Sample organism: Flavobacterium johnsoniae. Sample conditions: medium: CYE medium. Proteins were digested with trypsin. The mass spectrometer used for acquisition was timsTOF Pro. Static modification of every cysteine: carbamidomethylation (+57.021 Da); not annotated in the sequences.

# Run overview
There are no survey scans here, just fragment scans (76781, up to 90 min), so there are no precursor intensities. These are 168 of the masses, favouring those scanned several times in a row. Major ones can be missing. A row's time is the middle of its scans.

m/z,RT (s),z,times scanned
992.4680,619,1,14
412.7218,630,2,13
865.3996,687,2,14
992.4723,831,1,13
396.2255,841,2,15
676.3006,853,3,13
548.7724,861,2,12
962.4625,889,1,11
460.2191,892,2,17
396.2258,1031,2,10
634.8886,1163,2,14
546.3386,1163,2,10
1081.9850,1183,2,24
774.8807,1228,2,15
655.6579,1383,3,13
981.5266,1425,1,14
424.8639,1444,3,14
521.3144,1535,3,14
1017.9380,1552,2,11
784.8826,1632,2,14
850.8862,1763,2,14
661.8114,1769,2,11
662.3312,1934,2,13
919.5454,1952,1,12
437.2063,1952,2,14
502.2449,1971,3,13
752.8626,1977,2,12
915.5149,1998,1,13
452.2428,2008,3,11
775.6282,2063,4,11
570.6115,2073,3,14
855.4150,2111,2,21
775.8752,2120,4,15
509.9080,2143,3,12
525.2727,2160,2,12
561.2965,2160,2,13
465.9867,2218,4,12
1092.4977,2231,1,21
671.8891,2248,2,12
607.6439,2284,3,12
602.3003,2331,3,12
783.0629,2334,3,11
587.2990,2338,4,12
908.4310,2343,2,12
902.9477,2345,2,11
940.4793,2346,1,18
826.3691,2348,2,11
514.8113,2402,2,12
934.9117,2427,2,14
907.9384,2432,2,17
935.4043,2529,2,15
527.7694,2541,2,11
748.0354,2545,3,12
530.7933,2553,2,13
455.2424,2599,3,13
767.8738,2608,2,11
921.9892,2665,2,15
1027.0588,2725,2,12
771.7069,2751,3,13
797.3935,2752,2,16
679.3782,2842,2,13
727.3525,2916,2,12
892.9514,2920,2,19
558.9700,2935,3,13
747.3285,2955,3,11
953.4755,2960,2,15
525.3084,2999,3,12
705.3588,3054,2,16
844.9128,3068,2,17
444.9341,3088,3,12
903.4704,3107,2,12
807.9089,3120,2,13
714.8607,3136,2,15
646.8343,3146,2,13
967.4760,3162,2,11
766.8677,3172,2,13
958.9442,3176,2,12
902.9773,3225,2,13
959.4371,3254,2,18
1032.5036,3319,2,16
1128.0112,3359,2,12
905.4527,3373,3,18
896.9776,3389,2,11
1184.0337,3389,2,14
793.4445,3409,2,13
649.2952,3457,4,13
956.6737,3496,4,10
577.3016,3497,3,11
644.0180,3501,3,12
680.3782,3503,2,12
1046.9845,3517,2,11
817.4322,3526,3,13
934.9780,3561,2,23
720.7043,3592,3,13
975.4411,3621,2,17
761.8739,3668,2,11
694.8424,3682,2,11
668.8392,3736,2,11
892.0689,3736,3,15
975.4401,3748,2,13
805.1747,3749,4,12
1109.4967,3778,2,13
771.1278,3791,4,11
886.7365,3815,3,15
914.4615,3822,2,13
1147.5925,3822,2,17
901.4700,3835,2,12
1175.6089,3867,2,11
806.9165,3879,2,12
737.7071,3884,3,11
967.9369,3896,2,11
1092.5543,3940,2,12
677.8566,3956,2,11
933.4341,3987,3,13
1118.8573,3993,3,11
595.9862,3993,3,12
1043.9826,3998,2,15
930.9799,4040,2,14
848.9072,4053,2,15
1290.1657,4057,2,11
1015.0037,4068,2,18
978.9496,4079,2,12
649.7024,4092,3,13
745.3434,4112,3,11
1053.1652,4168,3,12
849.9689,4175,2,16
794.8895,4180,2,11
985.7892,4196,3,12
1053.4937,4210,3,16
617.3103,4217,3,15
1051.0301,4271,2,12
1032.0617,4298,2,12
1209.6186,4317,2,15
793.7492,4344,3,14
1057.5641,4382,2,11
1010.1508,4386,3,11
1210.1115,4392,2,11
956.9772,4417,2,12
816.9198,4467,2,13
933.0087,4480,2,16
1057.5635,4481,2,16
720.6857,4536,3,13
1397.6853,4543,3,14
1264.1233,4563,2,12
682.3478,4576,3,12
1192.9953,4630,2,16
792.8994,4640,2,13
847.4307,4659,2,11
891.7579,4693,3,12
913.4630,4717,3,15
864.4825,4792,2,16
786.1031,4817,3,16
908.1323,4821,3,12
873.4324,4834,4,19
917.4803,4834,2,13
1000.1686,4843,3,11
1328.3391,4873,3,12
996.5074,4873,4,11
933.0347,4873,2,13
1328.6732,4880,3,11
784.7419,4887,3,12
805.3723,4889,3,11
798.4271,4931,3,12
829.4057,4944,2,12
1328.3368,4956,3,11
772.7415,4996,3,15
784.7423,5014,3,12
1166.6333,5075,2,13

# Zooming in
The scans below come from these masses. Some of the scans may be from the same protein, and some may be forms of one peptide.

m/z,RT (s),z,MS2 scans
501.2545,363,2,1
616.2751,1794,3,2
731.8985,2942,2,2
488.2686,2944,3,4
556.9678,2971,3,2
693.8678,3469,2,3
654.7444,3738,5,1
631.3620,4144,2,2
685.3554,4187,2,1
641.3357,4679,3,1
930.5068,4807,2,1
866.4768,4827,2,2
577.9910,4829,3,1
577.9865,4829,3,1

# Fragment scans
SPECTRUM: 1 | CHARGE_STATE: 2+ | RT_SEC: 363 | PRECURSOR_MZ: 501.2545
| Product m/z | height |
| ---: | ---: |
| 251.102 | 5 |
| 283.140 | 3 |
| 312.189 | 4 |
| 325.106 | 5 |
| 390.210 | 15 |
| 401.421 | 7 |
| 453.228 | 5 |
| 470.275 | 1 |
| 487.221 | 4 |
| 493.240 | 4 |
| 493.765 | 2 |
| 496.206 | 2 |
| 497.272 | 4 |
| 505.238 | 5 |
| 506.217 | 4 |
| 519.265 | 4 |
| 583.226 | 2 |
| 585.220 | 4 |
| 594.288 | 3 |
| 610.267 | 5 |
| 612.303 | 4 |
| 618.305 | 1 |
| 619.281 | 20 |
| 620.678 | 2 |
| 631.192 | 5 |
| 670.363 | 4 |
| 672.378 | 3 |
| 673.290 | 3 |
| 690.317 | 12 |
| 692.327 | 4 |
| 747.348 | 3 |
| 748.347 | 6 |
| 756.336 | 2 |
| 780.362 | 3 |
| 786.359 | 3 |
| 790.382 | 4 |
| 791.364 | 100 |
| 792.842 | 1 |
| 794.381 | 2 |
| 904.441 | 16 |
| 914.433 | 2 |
Matched peaks: 312.189 is b3, 390.210 is y3, 487.221 is y4-H2O, 497.272 is b5, 505.238 is y4, 594.288 is b6-H2O, 612.303 is b6, 619.281 is y5, 673.290 is y6-NH3, 690.317 is y6, 791.364 is y7, 904.441 is y8
Rank 1: PITANDTNR
Reliability: 99%

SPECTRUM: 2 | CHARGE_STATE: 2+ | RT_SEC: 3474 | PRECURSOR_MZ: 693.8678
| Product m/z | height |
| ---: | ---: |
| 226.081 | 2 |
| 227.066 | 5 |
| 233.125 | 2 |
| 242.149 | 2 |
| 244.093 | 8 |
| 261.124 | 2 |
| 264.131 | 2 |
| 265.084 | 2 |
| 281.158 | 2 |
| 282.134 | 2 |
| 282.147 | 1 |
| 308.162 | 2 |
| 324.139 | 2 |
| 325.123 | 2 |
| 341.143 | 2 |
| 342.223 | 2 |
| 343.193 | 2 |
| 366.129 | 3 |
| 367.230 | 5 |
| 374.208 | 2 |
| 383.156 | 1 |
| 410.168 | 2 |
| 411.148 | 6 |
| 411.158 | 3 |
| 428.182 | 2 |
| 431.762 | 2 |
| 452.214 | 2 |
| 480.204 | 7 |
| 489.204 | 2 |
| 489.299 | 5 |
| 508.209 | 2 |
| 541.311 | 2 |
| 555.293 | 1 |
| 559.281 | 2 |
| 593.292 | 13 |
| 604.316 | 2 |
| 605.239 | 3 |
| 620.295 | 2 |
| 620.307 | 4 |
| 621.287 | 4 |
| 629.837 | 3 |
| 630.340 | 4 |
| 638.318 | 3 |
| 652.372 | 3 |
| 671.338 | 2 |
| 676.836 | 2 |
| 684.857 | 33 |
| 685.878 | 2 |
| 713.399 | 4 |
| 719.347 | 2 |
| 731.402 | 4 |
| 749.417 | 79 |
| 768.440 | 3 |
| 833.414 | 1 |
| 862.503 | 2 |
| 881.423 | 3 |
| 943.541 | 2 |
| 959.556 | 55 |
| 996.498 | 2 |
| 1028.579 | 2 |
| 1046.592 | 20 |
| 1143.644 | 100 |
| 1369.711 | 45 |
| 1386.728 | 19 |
Matched peaks: 226.081 is b2-H2O, 227.066 is b2-NH3, 242.149 is LQ internal, 244.093 is b2, 261.124 is PY internal, 282.147 is PSP internal, 341.143 is b3, 374.208 is LPY internal, 410.168 is b4-H2O, 411.148 is b4-NH3, 428.182 is b4, 431.762 is y7 2+, 489.299 is y4, 508.209 is b5-NH3, 620.307 is b6-H2O, 621.287 is b6-NH3, 629.837 is y11 2+, 630.340 is y11 2+ isotope, 638.318 is b6, 652.372 is y5, 684.857 is precursor-H2O 2+, 731.402 is y6-H2O, 749.417 is y6, 862.503 is y7, 959.556 is y8, 1028.579 is y9-H2O, 1046.592 is y9, 1143.644 is y10, 1386.728 is precursor
Rank 1: QDPSPLPYLQTK
Reliability: 99%

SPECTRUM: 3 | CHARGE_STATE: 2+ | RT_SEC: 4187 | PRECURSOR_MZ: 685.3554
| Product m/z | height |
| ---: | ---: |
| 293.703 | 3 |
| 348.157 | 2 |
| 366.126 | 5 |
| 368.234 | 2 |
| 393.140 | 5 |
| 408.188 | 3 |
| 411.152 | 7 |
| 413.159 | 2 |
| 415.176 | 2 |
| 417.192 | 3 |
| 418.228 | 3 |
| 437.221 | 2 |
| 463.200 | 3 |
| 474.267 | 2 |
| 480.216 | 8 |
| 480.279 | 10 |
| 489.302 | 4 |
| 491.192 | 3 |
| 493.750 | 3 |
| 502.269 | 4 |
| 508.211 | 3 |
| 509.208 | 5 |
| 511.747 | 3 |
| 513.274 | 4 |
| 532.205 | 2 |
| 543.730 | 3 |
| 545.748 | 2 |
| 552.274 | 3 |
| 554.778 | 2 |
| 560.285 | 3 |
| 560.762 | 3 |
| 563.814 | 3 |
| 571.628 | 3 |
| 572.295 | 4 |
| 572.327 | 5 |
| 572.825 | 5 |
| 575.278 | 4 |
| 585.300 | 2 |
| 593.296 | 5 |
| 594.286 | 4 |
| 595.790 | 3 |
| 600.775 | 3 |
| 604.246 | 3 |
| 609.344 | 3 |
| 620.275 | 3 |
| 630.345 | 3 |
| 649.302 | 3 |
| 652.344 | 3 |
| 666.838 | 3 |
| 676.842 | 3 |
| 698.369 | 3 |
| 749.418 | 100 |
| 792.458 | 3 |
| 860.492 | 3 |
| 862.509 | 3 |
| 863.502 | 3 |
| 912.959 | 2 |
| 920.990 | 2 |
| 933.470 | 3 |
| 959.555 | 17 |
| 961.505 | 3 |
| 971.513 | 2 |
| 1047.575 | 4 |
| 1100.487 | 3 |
Compared with scan 2, this peptide measures about 17.02 Da lighter. Shared peaks include that scan's y4, y6, y7 and y8. Moved by the same mass: scan 2's b4 to 411.152.
Matched peaks: 393.140 is b4-H2O, 411.152 is b4, 480.279 is y8 2+, 489.302 is y4, 502.269 is PYLQ internal, 508.211 is b5, 563.814 is y10-NH3 2+, 572.327 is y10 2+, 572.825 is y10 2+ isotope, 676.842 is precursor-NH3 2+, 749.418 is y6, 862.509 is y7, 959.555 is y8
Rank 1: (-17.03)-QDPSPLPYLQTK
Reliability: 90%

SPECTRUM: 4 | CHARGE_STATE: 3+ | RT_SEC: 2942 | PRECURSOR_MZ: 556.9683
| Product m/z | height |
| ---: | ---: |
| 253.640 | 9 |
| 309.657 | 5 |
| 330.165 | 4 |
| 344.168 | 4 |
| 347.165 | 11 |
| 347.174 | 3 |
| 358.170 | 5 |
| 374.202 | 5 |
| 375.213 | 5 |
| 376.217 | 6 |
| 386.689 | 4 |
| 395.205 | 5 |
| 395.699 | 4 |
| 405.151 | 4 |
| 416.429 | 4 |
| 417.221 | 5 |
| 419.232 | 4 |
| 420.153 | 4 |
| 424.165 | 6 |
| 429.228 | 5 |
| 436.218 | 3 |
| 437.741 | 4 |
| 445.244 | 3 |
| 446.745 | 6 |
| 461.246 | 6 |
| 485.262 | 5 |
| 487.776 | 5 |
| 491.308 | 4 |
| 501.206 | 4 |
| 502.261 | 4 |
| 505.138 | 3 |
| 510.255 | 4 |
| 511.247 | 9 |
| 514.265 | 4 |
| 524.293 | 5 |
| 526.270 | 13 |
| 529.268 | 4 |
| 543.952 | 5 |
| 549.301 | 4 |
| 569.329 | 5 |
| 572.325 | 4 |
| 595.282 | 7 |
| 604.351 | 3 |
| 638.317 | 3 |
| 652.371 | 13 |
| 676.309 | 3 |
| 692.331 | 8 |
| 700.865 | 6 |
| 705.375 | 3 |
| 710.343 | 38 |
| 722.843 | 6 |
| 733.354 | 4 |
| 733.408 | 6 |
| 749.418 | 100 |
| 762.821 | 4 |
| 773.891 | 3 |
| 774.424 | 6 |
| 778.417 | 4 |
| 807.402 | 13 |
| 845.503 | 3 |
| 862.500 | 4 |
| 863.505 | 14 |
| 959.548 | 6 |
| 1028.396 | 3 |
Relative to scan 2, the neutral mass is about 282.16 Da heavier. The peaks in common include that scan's y5, y6, y7 and y8. Shifted by that mass: scan 2's b4 to 710.343 (b7 here).
Matched peaks: 347.165 is b7-NH3 2+, 375.213 is y6 2+, 376.217 is y3, 395.205 is b8-H2O 2+, 526.270 is b5, 572.325 is y10 2+, 652.371 is y5, 692.331 is b7-H2O, 710.343 is b7, 749.418 is y6, 807.402 is b8, 862.500 is y7, 959.548 is y8
Rank 1: GPKQDPSPLPYLQTK
Reliability: 90%

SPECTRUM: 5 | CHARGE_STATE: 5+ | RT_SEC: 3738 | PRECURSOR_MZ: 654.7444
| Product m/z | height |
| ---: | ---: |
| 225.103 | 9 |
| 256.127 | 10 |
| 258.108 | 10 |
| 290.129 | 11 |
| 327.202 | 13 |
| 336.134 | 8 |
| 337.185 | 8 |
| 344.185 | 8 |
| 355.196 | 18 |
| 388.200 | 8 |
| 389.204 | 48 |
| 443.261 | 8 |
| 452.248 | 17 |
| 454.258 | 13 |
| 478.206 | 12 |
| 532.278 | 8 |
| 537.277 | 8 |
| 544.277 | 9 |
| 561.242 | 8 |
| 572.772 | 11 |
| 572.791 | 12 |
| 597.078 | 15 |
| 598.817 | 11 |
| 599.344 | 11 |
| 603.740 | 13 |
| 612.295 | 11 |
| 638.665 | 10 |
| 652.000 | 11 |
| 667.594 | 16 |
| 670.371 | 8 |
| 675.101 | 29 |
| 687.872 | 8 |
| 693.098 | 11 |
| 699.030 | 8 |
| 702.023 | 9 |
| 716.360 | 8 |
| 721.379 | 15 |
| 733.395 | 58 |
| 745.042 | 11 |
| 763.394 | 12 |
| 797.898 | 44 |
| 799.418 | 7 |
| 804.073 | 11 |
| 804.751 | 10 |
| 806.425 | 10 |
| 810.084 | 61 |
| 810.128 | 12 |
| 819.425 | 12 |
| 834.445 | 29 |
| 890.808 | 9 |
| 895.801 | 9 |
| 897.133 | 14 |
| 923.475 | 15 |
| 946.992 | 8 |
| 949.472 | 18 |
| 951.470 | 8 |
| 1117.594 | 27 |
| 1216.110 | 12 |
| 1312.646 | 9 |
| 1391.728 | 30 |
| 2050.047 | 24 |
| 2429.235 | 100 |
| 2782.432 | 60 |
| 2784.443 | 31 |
Matched peaks: 258.108 is b3-H2O, 355.196 is PSGI internal, 389.204 is b4, 452.248 is PSGIP internal, 478.206 is PAGHD internal, 537.277 is y5, 699.030 is y20 3+, 716.360 is y7-NH3, 733.395 is y7, 763.394 is y15 2+, 810.084 is y23 3+, 834.445 is y8, 895.801 is y26 3+, 923.475 is b18 2+, 949.472 is y9, 1391.728 is y27 2+, 2782.432 is y27
Rank 1: SSTIVPSGIPVHRPMGQTLPAGHDTPVFGASR
Reliability: 90%

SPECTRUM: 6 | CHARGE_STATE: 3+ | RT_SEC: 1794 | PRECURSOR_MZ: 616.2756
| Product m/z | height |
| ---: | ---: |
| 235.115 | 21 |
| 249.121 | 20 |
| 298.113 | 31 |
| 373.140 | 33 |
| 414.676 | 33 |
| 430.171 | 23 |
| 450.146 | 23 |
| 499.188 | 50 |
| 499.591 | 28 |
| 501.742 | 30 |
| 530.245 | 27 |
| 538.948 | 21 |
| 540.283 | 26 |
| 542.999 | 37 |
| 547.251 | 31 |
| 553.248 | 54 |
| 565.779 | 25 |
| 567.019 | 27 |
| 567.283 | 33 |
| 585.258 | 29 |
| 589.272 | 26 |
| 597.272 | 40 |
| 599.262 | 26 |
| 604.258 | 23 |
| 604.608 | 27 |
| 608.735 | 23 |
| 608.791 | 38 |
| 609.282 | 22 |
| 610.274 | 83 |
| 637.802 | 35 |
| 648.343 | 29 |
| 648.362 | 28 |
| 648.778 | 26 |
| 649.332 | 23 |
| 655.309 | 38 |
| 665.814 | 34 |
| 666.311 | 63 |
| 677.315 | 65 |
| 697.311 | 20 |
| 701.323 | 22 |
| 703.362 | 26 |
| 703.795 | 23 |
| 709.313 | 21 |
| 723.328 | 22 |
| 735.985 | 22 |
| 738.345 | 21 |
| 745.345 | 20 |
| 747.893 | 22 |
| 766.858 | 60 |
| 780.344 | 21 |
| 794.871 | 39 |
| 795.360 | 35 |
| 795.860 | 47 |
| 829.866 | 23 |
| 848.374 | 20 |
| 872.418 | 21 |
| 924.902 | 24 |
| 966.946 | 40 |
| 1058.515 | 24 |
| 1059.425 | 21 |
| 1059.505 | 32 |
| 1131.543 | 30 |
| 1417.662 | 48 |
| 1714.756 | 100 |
Matched peaks: none made
Rank 1: unknown

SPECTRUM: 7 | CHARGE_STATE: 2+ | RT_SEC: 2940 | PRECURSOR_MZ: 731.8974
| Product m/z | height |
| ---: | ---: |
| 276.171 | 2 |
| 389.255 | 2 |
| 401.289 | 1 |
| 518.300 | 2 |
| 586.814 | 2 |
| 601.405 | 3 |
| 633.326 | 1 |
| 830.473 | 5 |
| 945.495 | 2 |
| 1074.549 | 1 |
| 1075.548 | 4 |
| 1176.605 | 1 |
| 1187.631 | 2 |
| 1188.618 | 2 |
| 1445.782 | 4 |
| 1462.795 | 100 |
Matched peaks: 276.171 is b2, 389.255 is b3, 401.289 is y3, 518.300 is b4, 601.405 is y5, 633.326 is b5, 830.473 is y7, 945.495 is y8, 1074.549 is y9, 1187.631 is y10, 1462.795 is precursor
Rank 1: KFIEDNDTVIIR
Reliability: 99%

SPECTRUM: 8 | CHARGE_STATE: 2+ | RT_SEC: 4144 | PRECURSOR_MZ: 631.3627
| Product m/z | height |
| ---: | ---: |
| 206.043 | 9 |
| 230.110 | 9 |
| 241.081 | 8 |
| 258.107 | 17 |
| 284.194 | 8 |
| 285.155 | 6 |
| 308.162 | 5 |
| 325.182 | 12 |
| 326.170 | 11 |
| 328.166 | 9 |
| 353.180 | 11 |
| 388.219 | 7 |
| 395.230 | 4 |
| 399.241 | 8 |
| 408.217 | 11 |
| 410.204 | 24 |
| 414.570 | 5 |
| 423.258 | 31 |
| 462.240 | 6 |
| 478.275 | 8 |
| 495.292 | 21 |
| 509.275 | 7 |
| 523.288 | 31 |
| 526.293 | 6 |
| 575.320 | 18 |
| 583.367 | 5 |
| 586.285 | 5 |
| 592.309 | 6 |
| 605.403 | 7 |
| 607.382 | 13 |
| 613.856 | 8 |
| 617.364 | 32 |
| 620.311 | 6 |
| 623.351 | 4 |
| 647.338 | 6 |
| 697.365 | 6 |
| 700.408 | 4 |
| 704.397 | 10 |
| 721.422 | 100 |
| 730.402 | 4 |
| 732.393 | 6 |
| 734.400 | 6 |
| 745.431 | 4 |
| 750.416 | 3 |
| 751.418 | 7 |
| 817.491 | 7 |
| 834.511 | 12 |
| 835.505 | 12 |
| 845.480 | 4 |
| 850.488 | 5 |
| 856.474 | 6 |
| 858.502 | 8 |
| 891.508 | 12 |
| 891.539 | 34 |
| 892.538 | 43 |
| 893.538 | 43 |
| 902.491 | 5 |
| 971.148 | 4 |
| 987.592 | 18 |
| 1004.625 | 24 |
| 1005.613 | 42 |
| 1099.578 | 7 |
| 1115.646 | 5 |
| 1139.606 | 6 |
Matched peaks: 230.110 is a2, 241.081 is b2-NH3, 258.107 is b2, 285.155 is GIN internal, 353.180 is b3-H2O, 410.204 is b4-H2O, 423.258 is y3, 523.288 is b5-H2O, 607.382 is y5, 704.397 is y6-NH3, 721.422 is y6, 750.416 is b7-H2O, 817.491 is y7-NH3, 834.511 is y7, 891.539 is y8, 987.592 is y9-NH3, 1004.625 is y9, 1115.646 is y10-NH3
Rank 1: EQLGINIAYIK
Reliability: 99%

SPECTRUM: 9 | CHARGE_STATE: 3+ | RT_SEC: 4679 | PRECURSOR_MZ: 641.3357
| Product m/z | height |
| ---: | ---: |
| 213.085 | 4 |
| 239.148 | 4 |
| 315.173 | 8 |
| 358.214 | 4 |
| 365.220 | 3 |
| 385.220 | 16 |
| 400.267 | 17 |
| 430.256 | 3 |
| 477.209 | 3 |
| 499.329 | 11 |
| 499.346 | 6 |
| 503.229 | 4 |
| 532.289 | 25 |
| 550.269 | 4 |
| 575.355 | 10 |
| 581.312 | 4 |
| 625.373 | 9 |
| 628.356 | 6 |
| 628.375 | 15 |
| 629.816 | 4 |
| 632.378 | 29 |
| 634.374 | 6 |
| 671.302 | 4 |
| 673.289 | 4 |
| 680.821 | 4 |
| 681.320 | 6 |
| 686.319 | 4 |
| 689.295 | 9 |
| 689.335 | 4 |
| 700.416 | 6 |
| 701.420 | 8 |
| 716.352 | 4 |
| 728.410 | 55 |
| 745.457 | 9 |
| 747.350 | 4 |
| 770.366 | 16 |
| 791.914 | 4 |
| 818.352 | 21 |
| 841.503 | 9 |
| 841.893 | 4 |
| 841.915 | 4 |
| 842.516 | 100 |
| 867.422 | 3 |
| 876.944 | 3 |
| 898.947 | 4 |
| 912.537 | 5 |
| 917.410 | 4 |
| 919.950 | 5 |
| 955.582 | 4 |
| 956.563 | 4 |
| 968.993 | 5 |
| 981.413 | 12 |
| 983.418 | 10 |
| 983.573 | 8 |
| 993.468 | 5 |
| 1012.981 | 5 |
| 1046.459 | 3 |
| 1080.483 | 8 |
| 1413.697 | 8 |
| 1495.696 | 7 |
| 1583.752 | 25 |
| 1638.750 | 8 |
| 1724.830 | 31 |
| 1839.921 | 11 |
Matched peaks: 358.214 is PFL internal, 365.220 is PLGP internal, 503.229 is b4, 575.355 is y5, 625.373 is PLGPFL internal, 632.378 is y6, 671.302 is b5-H2O, 745.457 is y7, 818.352 is b6, 842.516 is y8, 981.413 is b7, 1080.483 is b8
Rank 1: DMQKWEYVPLGPFLAK
Reliability: 99%

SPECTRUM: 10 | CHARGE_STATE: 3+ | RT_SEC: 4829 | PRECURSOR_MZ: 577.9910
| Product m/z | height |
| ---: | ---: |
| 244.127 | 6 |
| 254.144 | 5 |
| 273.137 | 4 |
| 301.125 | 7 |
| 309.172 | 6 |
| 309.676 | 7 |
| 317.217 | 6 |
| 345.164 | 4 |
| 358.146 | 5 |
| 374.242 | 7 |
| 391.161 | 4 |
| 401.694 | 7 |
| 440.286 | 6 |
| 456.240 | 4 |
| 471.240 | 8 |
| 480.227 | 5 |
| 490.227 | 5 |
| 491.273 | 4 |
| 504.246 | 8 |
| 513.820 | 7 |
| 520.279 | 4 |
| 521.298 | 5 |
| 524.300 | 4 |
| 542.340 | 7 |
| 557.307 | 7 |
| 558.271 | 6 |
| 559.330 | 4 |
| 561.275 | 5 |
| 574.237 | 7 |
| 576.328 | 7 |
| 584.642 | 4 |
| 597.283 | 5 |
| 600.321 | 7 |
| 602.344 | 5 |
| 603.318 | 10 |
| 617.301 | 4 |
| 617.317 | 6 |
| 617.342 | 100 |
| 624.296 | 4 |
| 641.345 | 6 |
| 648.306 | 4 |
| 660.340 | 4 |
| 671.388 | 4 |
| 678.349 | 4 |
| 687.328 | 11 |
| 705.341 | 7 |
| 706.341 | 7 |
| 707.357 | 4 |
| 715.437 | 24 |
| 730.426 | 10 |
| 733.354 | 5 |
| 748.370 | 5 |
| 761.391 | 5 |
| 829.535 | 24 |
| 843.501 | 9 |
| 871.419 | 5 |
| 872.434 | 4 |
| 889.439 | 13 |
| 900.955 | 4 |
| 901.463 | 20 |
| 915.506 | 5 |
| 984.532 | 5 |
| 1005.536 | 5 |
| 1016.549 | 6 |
Matched peaks: 309.172 is y5 2+, 391.161 is GFGE internal, 504.246 is b5, 520.279 is y4, 521.298 is y9-NH3 2+, 600.321 is y5-NH3, 603.318 is b6, 617.342 is y5, 730.426 is y6, 761.391 is b8, 843.501 is y7, 871.419 is b9-H2O, 889.439 is b9, 984.532 is b10-H2O
Rank 1: IGFGEVASQLLPPFTR
Reliability: 90%
Likely also present: HYGFSLPVILIDGGLK (3+), giving 317.217 is y3, 374.242 is y4, 705.341 is b6, 715.437 is y7, 901.463 is b8

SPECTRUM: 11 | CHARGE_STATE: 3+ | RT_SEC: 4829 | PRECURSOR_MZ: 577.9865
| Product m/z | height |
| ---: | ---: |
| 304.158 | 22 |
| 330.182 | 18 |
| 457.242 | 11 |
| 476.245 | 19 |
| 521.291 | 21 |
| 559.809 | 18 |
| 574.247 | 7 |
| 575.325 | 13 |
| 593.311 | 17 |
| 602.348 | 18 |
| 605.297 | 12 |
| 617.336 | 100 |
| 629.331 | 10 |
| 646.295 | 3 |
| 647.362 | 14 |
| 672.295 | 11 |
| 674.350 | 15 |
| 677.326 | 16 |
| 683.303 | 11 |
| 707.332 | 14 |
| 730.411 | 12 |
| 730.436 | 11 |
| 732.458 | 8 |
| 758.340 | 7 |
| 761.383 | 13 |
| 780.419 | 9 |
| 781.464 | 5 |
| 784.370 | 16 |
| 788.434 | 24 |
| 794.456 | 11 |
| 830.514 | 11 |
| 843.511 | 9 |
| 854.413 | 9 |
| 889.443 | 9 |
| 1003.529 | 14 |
The same precursor as scan 10 and at about the same time. Shared peaks include that scan's b8, b9, y5 and y7.
Matched peaks: 521.291 is y9-NH3 2+, 617.336 is y5, 674.350 is b7, 761.383 is b8, 843.511 is y7, 889.443 is b9
Rank 1: IGFGEVASQLLPPFTR
Reliability: 90%

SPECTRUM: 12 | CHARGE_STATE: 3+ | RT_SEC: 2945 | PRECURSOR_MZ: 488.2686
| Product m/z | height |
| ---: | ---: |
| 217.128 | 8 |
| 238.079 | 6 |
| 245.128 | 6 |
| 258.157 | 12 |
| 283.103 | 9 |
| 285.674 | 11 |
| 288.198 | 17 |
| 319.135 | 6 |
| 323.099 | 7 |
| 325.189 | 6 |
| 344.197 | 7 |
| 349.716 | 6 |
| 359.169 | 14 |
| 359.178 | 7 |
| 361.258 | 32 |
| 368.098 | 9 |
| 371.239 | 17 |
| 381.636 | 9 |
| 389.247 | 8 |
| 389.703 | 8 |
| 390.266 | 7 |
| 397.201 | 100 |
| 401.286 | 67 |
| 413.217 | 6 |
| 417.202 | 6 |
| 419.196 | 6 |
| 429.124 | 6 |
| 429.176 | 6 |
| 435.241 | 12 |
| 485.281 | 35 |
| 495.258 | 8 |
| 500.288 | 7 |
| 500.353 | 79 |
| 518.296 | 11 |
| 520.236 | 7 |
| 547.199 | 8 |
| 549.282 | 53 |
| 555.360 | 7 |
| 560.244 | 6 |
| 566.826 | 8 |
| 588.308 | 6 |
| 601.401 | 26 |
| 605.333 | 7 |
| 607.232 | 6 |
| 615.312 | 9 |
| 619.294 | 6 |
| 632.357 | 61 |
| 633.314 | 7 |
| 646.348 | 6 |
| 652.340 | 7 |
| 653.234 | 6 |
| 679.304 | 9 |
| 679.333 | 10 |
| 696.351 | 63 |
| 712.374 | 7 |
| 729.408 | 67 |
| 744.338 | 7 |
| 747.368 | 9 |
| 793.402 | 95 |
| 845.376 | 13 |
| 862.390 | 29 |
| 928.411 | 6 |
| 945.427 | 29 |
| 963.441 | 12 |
Same neutral mass as scan 7, at another charge and at about the same time. Shared peaks include that scan's b3, b4, b5, y3 and y5.
Matched peaks: 258.157 is b2-H2O, 288.198 is y2, 349.716 is y6-H2O 2+, 361.258 is a3, 371.239 is b3-H2O, 389.247 is b3, 401.286 is y3, 500.288 is b4-H2O, 500.353 is y4, 518.296 is b4, 588.308 is b10 2+, 601.401 is y5, 615.312 is b5-H2O, 633.314 is b5, 747.368 is b6, 845.376 is b7-NH3, 862.390 is b7, 945.427 is b8-H2O, 963.441 is b8
Rank 1: KFIEDNDTVIIR
Reliability: 99%

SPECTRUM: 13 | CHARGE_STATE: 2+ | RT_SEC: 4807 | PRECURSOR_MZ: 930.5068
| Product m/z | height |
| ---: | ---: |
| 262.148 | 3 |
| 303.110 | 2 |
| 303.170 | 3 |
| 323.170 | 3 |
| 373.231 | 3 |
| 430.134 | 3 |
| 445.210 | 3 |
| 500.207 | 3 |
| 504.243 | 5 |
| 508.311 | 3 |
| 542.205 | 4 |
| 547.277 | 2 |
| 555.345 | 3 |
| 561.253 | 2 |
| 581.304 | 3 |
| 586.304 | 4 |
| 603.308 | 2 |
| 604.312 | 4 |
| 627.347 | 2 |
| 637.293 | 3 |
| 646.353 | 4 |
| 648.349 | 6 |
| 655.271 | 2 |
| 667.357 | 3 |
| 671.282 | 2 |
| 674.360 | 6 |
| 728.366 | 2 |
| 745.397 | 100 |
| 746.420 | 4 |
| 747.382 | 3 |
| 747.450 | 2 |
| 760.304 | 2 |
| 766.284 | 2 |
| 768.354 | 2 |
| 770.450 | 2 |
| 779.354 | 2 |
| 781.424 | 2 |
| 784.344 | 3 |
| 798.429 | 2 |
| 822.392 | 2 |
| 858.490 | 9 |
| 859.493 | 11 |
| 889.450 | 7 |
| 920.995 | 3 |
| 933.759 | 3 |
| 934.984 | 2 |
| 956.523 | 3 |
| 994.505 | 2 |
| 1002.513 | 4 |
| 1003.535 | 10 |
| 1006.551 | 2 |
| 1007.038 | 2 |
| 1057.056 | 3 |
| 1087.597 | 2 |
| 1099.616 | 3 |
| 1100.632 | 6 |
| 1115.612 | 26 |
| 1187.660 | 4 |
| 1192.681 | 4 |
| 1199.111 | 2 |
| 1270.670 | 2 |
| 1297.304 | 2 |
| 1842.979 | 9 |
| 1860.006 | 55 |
Compared with scan 10, this peptide measures about 128.05 Da heavier. The peaks in common include scan 10's b5, b6 and b9. Moved by the same mass: scan 10's y5 to 745.397 (y6 here), y6 to 858.490 (y7 here).
Matched peaks: 504.243 is b5, 603.308 is b6, 646.353 is a7, 648.349 is y5, 674.360 is b7, 728.366 is y6-NH3, 745.397 is y6, 858.490 is y7, 889.450 is b9, 1002.513 is b10, 1099.616 is y9, 1115.612 is b11, 1860.006 is precursor
Rank 1: IGFGEVASQLLPPFTRQ
Reliability: 99%

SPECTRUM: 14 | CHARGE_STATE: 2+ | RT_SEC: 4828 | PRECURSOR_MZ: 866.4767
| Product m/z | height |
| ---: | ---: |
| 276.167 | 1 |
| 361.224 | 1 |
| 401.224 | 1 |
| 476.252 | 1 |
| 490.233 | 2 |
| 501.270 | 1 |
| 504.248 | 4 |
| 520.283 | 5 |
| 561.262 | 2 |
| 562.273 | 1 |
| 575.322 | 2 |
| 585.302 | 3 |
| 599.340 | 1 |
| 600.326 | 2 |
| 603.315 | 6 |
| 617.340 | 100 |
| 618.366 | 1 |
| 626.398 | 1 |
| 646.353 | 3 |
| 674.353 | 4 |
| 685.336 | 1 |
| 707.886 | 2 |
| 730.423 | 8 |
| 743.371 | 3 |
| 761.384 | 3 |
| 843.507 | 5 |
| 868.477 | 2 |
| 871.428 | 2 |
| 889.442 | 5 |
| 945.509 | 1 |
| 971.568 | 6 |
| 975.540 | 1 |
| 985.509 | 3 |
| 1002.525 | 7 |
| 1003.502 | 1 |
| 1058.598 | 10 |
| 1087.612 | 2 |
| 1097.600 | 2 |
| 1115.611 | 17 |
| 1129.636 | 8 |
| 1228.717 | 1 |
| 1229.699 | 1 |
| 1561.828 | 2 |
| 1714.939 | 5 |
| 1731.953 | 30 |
The same neutral mass as scan 11, at another charge and at about the same time. Recurring here: that scan's b7, b8, b9, y5 and y7.
Matched peaks: 276.167 is y2, 476.252 is a5, 504.248 is b5, 520.283 is y4, 575.322 is a6, 585.302 is b6-H2O, 603.315 is b6, 617.340 is y5, 646.353 is a7, 674.353 is b7, 707.886 is y13 2+, 730.423 is y6, 743.371 is b8-H2O, 761.384 is b8, 843.507 is y7, 871.428 is b9-H2O, 889.442 is b9, 971.568 is y8, 985.509 is b10-NH3, 1002.525 is b10, 1058.598 is y9, 1087.612 is a11, 1097.600 is b11-H2O, 1115.611 is b11, 1129.636 is y10, 1228.717 is y11, 1561.828 is y14, 1731.953 is precursor
Rank 1: IGFGEVASQLLPPFTR
Reliability: 99%

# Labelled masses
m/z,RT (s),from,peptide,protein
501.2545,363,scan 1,PITANDTNR,fumarylacetoacetase (A0A1M6V0W7)
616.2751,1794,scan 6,unknown,-
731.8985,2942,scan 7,KFIEDNDTVIIR,fumarylacetoacetase (A0A1M6V0W7)
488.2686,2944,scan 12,KFIEDNDTVIIR,fumarylacetoacetase (A0A1M6V0W7)
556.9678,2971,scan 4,GPKQDPSPLPYLQTK,fumarylacetoacetase (A0A1M6V0W7)
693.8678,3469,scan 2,QDPSPLPYLQTK,fumarylacetoacetase (A0A1M6V0W7)
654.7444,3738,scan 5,SSTIVPSGIPVHRPMGQTLPAGHDTPVFGASR,fumarylacetoacetase (A0A1M6V0W7)
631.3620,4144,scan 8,EQLGINIAYIK,"Transporter, CPA2 family (A0A1M6WLL9)"
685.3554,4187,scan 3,(-17.03)-QDPSPLPYLQTK,fumarylacetoacetase (A0A1M6V0W7)
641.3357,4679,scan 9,DMQKWEYVPLGPFLAK,fumarylacetoacetase (A0A1M6V0W7)
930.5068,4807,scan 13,IGFGEVASQLLPPFTRQ,fumarylacetoacetase (A0A1M6V0W7)
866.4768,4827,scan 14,IGFGEVASQLLPPFTR,fumarylacetoacetase (A0A1M6V0W7)
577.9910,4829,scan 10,IGFGEVASQLLPPFTR,fumarylacetoacetase (A0A1M6V0W7)
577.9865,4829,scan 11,IGFGEVASQLLPPFTR,fumarylacetoacetase (A0A1M6V0W7)

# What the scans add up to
- Scans 1, 2, 3, 4, 5, 7, 9, 10, 11, 12, 13 and 14: 8 peptides of fumarylacetoacetase (SAMN05444388_104173, A0A1M6V0W7). These scans cover residues 2-10, 172-203, 247-262, 285-299, 390-401 and 411-427 of its 427 residues.